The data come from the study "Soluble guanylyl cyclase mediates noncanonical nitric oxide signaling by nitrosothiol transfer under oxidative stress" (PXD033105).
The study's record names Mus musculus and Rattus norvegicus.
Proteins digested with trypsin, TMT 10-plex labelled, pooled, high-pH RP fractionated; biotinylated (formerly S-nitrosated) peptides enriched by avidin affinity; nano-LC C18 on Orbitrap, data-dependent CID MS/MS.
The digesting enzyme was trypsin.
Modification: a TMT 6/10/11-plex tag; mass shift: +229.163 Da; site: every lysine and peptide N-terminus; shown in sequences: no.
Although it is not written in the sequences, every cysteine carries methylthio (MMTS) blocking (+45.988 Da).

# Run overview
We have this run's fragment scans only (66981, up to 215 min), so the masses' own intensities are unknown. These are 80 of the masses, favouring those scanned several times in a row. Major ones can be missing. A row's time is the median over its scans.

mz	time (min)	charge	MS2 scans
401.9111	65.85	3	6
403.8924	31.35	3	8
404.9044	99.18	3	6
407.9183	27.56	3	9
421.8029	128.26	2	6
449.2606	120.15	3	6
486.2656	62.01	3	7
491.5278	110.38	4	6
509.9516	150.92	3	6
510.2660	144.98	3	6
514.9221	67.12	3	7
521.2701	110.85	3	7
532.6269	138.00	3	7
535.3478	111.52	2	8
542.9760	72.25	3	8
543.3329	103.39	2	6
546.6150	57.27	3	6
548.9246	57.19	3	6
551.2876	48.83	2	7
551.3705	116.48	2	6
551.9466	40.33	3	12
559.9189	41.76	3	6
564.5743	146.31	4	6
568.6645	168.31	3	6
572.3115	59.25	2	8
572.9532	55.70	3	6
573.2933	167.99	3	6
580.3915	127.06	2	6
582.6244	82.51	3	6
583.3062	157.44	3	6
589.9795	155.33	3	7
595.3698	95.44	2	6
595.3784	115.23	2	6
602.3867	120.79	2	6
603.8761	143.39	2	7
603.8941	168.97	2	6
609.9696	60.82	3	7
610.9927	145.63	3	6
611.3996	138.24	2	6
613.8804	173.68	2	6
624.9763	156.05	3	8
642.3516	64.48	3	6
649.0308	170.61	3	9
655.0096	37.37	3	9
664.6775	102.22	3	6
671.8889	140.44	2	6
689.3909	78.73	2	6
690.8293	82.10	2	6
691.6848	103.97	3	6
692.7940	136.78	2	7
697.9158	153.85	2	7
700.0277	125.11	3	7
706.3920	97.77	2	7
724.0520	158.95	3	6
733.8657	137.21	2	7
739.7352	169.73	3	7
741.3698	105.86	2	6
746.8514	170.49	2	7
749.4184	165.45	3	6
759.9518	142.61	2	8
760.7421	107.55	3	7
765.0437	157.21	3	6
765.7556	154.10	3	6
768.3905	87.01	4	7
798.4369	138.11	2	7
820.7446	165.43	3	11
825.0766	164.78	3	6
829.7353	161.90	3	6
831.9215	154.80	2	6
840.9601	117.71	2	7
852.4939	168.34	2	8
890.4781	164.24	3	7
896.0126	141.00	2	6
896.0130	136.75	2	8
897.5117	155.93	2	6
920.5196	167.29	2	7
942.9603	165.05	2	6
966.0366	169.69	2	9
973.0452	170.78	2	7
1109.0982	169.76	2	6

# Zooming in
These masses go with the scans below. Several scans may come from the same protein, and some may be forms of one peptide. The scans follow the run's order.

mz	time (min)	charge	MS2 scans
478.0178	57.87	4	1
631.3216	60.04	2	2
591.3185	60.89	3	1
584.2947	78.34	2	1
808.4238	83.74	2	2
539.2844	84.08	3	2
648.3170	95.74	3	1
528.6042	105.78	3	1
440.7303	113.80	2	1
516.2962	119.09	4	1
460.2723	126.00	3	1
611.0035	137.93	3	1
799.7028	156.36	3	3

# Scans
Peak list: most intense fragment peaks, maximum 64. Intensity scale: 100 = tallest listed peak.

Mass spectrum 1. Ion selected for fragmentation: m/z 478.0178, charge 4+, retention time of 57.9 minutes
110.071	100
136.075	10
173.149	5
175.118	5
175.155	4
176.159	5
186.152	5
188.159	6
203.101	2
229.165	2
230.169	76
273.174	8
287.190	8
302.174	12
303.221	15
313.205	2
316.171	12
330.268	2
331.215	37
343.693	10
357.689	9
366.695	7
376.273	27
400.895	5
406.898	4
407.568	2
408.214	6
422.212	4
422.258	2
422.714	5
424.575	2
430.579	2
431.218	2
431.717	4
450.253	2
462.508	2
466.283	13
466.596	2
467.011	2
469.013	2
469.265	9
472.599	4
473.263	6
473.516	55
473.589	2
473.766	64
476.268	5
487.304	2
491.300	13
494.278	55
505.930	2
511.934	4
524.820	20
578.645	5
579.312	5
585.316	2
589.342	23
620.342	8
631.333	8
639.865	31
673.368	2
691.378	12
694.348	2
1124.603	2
Candidate sequences:
- TYHTEKAEDK | almost certain
Peak annotations:
y1 376.273
y2 491.300
y3 620.342
y4 691.378
y5^2 524.820
y6^2 589.342
y7^2 639.865
y8^3 472.599
b1 331.215
b2 494.278
b3 631.333
b3^2 316.171
b4^2 366.695
b5^2 431.218
b6^3 406.898
b7^3 430.579
b8^3 473.589
b9^3 511.934
y4-H2O 673.368
b2-H2O 476.268
b4-H2O^2 357.689
b5-H2O^2 422.212
a1 303.221
a2 466.283
precursor-H2O^4 473.516
precursor-NH3^4 473.766
internal EK 487.304
imm H 110.071
imm Y 136.075
cleaved tag 230.169

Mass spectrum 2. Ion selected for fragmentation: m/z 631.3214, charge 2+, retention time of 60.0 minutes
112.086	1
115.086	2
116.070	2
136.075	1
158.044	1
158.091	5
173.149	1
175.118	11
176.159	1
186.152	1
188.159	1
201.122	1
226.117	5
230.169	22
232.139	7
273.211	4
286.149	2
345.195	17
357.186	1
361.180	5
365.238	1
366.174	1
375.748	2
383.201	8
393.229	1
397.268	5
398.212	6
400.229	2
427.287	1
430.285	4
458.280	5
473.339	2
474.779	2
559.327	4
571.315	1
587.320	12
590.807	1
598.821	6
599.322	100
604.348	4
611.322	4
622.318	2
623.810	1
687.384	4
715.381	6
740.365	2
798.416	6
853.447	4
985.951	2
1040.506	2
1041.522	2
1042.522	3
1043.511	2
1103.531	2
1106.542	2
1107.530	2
Candidate sequences:
- DLEQM(ox)PQR | almost certain
Peak annotations:
y1 175.118
y3 400.229
b1 345.195
b2 458.280
b3 587.320
b4 715.381
y1-NH3 158.091
y2-NH3 286.149
y3-NH3 383.201
y5-CH4SO 611.322
y6-CH4SO 740.365
y7-CH4SO 853.447
b5-CH4SO 798.416
a2 430.285
a3 559.327
a4 687.384
precursor-CH4SO^2 599.322
precursor-H2O^2 622.318
imm R-NH3 112.086
cleaved tag 230.169

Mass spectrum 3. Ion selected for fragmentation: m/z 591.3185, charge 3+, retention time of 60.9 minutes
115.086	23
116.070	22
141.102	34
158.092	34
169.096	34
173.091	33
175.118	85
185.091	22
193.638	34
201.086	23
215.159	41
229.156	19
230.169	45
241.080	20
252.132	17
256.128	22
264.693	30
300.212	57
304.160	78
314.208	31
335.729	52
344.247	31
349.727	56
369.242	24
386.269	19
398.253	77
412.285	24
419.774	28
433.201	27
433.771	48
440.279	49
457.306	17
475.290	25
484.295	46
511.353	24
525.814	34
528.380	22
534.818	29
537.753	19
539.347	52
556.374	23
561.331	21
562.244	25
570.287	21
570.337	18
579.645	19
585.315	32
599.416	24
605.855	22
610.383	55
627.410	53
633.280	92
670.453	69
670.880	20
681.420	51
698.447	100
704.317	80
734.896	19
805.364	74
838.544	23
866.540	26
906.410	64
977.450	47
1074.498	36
Candidate sequences:
- RAVAAPATTAAEEER | almost certain
Peak annotations:
y1 175.118
y2 304.160
y3 433.201
y4 562.244
y5 633.280
y6 704.317
y7 805.364
y8 906.410
y9 977.450
y10 1074.498
y10^2 537.753
b1 386.269
b1^2 193.638
b2 457.306
b2^2 229.156
b3 556.374
b4 627.410
b4^2 314.208
b5 698.447
b5^2 349.727
b6^2 398.253
b7 866.540
b7^2 433.771
b8^2 484.295
b9^2 534.818
b10^2 570.337
b11^2 605.855
b13^2 734.896
y1-NH3 158.092
b2-NH3 440.279
b3-NH3 539.347
b4-NH3 610.383
b5-NH3 681.420
b8-H2O^2 475.290
b9-H2O^2 525.814
b10-H2O^2 561.331
a3 528.380
a4 599.416
a5 670.453
a7 838.544
precursor-H2O^3 585.315
internal AP-CO 141.102
internal AP 169.096
internal AT 173.091
internal AE 201.086
cleaved tag 230.169

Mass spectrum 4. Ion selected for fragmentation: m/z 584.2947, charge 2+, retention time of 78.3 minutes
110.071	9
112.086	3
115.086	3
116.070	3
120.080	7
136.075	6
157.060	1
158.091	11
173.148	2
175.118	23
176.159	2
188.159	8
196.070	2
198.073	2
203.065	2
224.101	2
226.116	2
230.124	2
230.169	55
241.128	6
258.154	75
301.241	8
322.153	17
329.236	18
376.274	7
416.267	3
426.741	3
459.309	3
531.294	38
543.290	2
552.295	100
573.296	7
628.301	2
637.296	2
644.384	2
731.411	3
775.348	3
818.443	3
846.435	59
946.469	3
Candidate sequences:
- VSDLSDM(ox)R | almost certain
Peak annotations:
y1 175.118
y2 322.153
y5 637.296
b1 329.236
b2 416.267
b3 531.294
b4 644.384
b5 731.411
b6 846.435
y1-NH3 158.091
y2-CH4SO 258.154
y5-CH4SO 573.296
a1 301.241
a6 818.443
precursor-CH4SO^2 552.295
imm R-NH3 112.086
cleaved tag 230.169

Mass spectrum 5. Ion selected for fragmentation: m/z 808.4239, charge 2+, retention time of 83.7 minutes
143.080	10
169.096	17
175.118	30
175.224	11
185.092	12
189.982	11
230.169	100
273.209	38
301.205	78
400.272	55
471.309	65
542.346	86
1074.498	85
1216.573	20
Compared with scan 3, this peptide measures about 156.10 Da lighter. Shared peaks include that scan's y1 and y10. Moved by the same mass: that scan's b2 to 301.205 (b1 here), b3 to 400.272 (b2 here), b4 to 471.309 (b3 here), b5 to 542.346 (b4 here).
Candidate sequences:
- AVAAPATTAAEEER | highly likely
Peak annotations:
y1 175.118
y10 1074.498
y12 1216.573
b1 301.205
b2 400.272
b3 471.309
b4 542.346
a1 273.209
internal AA 143.080
internal AP 169.096
cleaved tag 230.169

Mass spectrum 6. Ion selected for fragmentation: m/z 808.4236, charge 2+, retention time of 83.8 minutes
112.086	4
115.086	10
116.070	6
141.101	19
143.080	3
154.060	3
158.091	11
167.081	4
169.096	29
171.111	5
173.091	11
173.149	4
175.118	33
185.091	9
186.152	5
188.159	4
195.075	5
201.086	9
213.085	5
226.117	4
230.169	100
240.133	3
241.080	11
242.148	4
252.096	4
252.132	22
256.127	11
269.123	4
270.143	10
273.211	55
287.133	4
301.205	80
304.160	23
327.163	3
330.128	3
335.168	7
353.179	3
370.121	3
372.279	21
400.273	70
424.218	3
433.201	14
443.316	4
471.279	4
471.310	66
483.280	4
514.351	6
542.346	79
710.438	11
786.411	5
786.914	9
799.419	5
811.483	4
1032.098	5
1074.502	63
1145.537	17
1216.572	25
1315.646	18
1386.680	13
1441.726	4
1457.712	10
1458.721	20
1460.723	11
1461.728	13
The same precursor as scan 5 and at about the same time. The peaks in common include scan 5's b1, b2, b3, b4, y1, y10 and y12.
Candidate sequences:
- AVAAPATTAAEEER | almost certain
Peak annotations:
y1 175.118
y2 304.160
y3 433.201
y10 1074.502
y11 1145.537
y12 1216.572
y13 1315.646
b1 301.205
b2 400.273
b3 471.310
b4 542.346
b6 710.438
b7 811.483
b13 1441.726
y1-NH3 158.091
y2-NH3 287.133
a1 273.211
a2 372.279
a3 443.316
a4 514.351
precursor-H2O^2 799.419
internal AA-CO 115.086
internal AP-CO 141.101
internal AA 143.080
internal AP 169.096
internal VA 171.111
internal AT 173.091
internal AE 201.086
internal AAP 240.133
internal VAA 242.148
internal PAT-H2O 252.132
internal PAT 270.143
internal AEE 330.128
imm R-NH3 112.086
cleaved tag 230.169

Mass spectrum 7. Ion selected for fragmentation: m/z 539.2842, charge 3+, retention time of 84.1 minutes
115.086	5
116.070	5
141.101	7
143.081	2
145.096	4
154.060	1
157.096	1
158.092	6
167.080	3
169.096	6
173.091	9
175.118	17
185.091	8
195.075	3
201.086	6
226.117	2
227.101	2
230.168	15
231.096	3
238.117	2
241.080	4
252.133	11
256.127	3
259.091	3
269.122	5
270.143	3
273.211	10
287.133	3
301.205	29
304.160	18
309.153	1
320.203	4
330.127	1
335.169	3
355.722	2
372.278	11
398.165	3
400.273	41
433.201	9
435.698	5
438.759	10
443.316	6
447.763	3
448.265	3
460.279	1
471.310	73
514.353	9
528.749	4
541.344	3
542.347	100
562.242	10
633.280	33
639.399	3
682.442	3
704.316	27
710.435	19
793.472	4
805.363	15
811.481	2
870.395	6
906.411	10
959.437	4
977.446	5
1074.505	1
Same neutral mass as scan 6, at another charge and at about the same time. Recurring here: that scan's b3, b4, b6, b7, y1, y2, y3 and y10.
Candidate sequences:
- AVAAPATTAAEEER | almost certain
Peak annotations:
y1 175.118
y2 304.160
y3 433.201
y4 562.242
y5 633.280
y6 704.316
y7 805.363
y8 906.411
y9 977.446
y10 1074.505
b1 301.205
b2 400.273
b3 471.310
b4 542.347
b5 639.399
b6 710.435
b7 811.481
y1-NH3 158.092
y2-NH3 287.133
y9-H2O 959.437
y10-H2O^2 528.749
b7-H2O 793.472
a1 273.211
a2 372.278
a3 443.316
a4 514.353
a6 682.442
internal AA-CO 115.086
internal AP-CO 141.101
internal AA 143.081
internal AT-CO 145.096
internal AP 169.096
internal AT 173.091
internal AE 201.086
internal EE-CO 231.096
internal EE-H2O 241.080
internal PAT-H2O 252.133
internal EE 259.091
internal PAT 270.143
internal AEE 330.127
cleaved tag 230.168

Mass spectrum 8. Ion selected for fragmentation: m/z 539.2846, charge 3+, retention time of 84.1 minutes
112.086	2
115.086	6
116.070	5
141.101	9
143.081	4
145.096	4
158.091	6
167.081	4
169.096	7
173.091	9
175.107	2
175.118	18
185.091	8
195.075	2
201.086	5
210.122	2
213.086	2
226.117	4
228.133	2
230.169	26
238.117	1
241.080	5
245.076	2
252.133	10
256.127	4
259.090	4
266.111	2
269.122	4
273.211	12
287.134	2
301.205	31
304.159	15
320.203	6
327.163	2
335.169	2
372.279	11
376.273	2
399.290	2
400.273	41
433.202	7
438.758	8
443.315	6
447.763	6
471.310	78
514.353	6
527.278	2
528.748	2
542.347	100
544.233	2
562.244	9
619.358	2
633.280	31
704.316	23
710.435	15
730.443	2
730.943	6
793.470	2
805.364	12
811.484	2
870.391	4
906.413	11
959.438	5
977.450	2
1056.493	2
The same neutral mass as scan 6, at another charge and at about the same time. Recurring here: scan 6's b2, b3, b4, b6, b7, y1, y2 and y3.
Candidate sequences:
- AVAAPATTAAEEER | almost certain
Peak annotations:
y1 175.118
y2 304.159
y3 433.202
y4 562.244
y5 633.280
y6 704.316
y7 805.364
y8 906.413
y9 977.450
b1 301.205
b2 400.273
b3 471.310
b4 542.347
b6 710.435
b7 811.484
y1-NH3 158.091
y2-NH3 287.134
y4-H2O 544.233
y9-H2O 959.438
y10-H2O 1056.493
y10-H2O^2 528.748
b7-H2O 793.470
a1 273.211
a2 372.279
a3 443.315
a4 514.353
internal AA-CO 115.086
internal AP-CO 141.101
internal AA 143.081
internal AT-CO 145.096
internal AP 169.096
internal AT 173.091
internal AE 201.086
internal EE-H2O 241.080
internal EE 259.090
imm R-NH3 112.086
cleaved tag 230.169

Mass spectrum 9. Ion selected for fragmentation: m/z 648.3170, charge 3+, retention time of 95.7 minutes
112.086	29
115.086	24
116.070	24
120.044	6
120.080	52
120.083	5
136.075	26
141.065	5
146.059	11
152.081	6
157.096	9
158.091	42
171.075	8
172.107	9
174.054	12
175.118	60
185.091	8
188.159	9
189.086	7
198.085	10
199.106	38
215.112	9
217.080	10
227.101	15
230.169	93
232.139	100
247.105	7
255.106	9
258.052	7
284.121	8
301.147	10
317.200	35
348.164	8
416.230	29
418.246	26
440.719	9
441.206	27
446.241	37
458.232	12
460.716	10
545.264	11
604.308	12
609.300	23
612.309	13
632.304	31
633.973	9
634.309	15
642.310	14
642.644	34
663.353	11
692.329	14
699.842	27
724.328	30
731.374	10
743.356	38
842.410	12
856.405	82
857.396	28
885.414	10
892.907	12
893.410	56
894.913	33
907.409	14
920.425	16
Candidate sequences:
- SEYDRGVNTFSPEGR | almost certain
Peak annotations:
y1 175.118
y2 232.139
y4 458.232
y5 545.264
y6 692.329
b1 317.200
b2 446.241
b3 609.300
b4 724.328
b5^2 440.719
b10^2 699.842
b11^2 743.356
b13^2 856.405
y1-NH3 158.091
y2-NH3 215.112
y4-NH3 441.206
b6-NH3 920.425
b6-NH3^2 460.716
a2 418.246
precursor-H2O^3 642.310
precursor-NH3^3 642.644
internal GV 157.096
internal SP 185.091
internal PE-CO 199.106
internal PE 227.101
internal PEG 284.121
imm R-NH3 112.086
imm F 120.080
imm Y 136.075
cleaved tag 230.169

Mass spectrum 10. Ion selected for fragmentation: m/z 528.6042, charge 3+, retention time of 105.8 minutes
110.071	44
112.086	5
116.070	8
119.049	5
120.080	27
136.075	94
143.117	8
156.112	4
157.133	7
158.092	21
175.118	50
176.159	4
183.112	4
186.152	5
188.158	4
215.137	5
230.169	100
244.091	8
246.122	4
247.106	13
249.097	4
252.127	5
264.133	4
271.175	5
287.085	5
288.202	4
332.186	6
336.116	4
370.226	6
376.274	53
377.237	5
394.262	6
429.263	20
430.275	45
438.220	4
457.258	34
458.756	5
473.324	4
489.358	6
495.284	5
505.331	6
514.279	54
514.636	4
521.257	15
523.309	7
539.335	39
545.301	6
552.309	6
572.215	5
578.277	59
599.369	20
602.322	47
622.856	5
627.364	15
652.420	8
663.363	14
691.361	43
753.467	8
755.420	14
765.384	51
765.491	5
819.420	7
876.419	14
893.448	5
Candidate sequences:
- M(ox)GSGIQYGDAALR | almost certain
Peak annotations:
y1 175.118
y2 288.202
y4 430.275
y5 545.301
y6 602.322
y7 765.384
y8 893.448
b3 521.257
b4 578.277
b5 691.361
b6 819.420
y1-NH3 158.092
y2-NH3 271.175
y8-NH3 876.419
y8-H2O^2 438.220
b2-CH4SO 370.226
b3-CH4SO 457.258
b4-CH4SO 514.279
b5-CH4SO 627.364
b6-CH4SO 755.420
a5 663.363
internal GDA 244.091
internal YGD 336.116
imm R-NH3 112.086
imm Y 136.075
cleaved tag 230.169

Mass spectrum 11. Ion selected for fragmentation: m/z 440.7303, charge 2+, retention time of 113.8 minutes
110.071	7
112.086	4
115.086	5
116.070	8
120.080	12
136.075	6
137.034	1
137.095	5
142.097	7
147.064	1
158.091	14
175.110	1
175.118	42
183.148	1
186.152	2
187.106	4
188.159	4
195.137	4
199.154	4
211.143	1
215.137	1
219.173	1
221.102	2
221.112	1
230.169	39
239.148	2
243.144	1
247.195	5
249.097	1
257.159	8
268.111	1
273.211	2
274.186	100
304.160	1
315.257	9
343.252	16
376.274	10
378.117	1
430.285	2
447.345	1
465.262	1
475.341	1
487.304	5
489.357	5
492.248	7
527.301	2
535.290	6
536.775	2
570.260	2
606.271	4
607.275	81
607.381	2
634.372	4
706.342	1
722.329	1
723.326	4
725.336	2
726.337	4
Candidate sequences: no reliable match

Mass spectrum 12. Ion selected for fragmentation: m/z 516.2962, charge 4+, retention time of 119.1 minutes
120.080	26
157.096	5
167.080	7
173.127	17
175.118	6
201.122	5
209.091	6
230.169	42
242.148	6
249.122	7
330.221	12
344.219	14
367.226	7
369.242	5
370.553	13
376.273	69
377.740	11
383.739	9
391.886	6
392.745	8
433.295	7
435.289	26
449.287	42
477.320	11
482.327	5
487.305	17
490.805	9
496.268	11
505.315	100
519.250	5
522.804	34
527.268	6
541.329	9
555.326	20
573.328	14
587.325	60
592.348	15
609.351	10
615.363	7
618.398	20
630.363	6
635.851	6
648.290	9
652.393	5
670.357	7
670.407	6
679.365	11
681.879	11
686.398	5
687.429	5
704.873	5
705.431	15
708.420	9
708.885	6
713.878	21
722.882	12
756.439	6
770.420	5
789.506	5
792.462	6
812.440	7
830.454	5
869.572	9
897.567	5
Candidate sequences:
- RITSPLM(ox)EPSSIEK | highly likely
Peak annotations:
y1 376.273
y2 505.315
y3 618.398
y4 705.431
y5 792.462
b4 687.429
b4^2 344.219
b5^2 392.745
b6 897.567
b6^2 449.287
b7^2 522.804
b8^2 587.325
b9^2 635.851
b10^2 679.365
b11^2 722.882
y2-H2O 487.305
b2-NH3 482.327
b4-NH3 670.407
b5-H2O^2 383.739
b10-H2O^2 670.357
b11-H2O^2 713.878
b12-H2O^2 770.420
a6 869.572
internal SI-CO 173.127
internal SI 201.122
cleaved tag 230.169

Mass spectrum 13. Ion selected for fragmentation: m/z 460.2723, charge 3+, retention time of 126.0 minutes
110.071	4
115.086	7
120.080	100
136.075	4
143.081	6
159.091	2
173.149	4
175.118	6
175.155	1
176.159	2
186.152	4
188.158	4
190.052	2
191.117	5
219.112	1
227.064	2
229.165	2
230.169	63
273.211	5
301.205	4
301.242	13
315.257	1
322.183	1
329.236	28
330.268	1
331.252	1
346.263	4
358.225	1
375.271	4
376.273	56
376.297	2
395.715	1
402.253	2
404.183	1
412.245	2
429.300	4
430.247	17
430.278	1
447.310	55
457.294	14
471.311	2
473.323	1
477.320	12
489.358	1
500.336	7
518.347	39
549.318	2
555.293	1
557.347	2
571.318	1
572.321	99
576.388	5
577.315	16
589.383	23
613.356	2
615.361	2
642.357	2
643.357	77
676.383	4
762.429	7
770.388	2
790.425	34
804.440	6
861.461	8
Candidate sequences:
- VQDAFAAAK | almost certain
Peak annotations:
y1 376.273
y2 447.310
y3 518.347
y4 589.383
b1 329.236
b2 457.294
b3 572.321
b4 643.357
b5 790.425
b6 861.461
y3-H2O 500.336
b3-NH3 555.293
a1 301.242
a2 429.300
a4 615.361
a5 762.429
internal AA-CO 115.086
internal AA 143.081
internal AF-CO 191.117
internal AF 219.112
imm F 120.080
cleaved tag 230.169

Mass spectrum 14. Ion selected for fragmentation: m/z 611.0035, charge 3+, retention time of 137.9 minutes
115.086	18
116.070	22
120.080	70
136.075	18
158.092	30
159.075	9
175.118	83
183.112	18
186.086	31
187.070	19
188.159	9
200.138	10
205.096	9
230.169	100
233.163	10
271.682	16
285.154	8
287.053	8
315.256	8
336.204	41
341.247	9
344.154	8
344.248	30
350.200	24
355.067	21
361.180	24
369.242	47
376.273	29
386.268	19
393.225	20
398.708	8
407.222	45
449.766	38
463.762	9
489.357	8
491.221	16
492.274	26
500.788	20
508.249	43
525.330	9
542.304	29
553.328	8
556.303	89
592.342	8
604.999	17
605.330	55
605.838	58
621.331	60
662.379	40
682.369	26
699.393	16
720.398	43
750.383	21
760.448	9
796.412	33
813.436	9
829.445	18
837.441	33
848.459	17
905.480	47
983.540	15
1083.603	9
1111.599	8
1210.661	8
Candidate sequences:
- RPSENLGQVLFGER | almost certain
Peak annotations:
y1 175.118
y3 361.180
y4 508.249
y5 621.331
y6 720.398
y7 848.459
y8 905.480
b1 386.268
b4 699.393
b4^2 350.200
b5 813.436
b5^2 407.222
b6^2 463.762
b7 983.540
b7^2 492.274
b8 1111.599
b8^2 556.303
b9 1210.661
b9^2 605.838
b10^2 662.379
y1-NH3 158.092
y3-NH3 344.154
y4-NH3 491.221
b3-NH3 553.328
b4-NH3 682.369
b5-NH3 796.412
b5-NH3^2 398.708
a8 1083.603
precursor-H2O^3 604.999
precursor-NH3^3 605.330
internal GE-CO 159.075
internal GQ 186.086
internal GE 187.070
internal FG 205.096
internal NLG 285.154
imm F 120.080
cleaved tag 230.169

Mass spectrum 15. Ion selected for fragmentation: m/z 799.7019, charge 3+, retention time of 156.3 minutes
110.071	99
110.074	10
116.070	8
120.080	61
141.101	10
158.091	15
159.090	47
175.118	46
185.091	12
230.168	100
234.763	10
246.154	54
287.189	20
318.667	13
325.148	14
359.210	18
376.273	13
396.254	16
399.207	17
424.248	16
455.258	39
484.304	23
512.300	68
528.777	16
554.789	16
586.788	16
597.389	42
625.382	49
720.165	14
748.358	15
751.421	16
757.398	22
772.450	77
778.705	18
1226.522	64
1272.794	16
Candidate sequences:
- GPQLFHM(ox)DPSGTFVQCDAR | almost certain
Peak annotations:
y1 175.118
y2 246.154
y11 1226.522
b1 287.189
b3 512.300
b4 625.382
b5 772.450
b6^2 455.258
b7^2 528.777
y1-NH3 158.091
b12-H2O^2 748.358
a3 484.304
a4 597.389
internal PS 185.091
imm H 110.071
imm F 120.080
cleaved tag 230.168

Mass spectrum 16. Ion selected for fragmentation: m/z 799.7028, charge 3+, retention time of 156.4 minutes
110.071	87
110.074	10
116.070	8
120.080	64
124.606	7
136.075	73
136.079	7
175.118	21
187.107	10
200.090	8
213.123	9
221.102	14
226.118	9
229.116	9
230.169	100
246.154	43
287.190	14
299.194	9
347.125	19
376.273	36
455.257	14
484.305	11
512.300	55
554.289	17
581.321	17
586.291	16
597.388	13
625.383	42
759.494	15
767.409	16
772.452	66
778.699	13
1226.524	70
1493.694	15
The same precursor as scan 15 and at about the same time. Recurring here: scan 15's b1, b3, b4, b5, b6^2, y1, y2 and y11.
Candidate sequences:
- GPQLFHM(ox)DPSGTFVQCDAR | highly likely
Peak annotations:
y1 175.118
y2 246.154
y11 1226.524
b1 287.190
b3 512.300
b4 625.383
b5 772.452
b6^2 455.257
b8^2 586.291
a3 484.305
a4 597.388
internal PQ 226.118
imm H 110.071
imm F 120.080
cleaved tag 230.169

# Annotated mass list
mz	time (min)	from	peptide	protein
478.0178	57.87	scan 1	TYHTEKAEDK	Tm9sf2
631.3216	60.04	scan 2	DLEQM(ox)PQR	Iws1
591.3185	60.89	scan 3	RAVAAPATTAAEEER	Slc7a5
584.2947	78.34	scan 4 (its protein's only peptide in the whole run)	VSDLSDM(ox)R	Rb1cc1 (rests on one peptide)
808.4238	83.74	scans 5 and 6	AVAAPATTAAEEER	Slc7a5
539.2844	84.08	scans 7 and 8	AVAAPATTAAEEER	Slc7a5
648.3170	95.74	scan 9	SEYDRGVNTFSPEGR	Psma5
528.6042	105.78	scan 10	M(ox)GSGIQYGDAALR	Rab4a
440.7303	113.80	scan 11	not assigned	-
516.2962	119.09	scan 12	RITSPLM(ox)EPSSIEK	Psma5
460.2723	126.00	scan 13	VQDAFAAAK	Slc7a5
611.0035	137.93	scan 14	RPSENLGQVLFGER	Tm9sf2
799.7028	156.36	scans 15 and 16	GPQLFHM(ox)DPSGTFVQCDAR	Psma5

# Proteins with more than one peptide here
- Scans 1 and 14: 2 peptides of Transmembrane 9 superfamily member 2 (Tm9sf2, Q66HG5, Rattus norvegicus). These scans cover residues 91-104 and 127-136 of its 663 residues.
- Scans 3, 5, 6, 7, 8 and 13: 3 peptides of Large neutral amino acids transporter small subunit 1 (Slc7a5, Q63016, Rattus norvegicus). These scans cover residues 9-23 and 197-205 of its 512 residues.
- Scans 9, 12, 15 and 16: 3 peptides of Proteasome subunit alpha type-5 (Psma5, P34064, Rattus norvegicus). These scans cover residues 6-20, 53-66 and 150-168 of its 241 residues.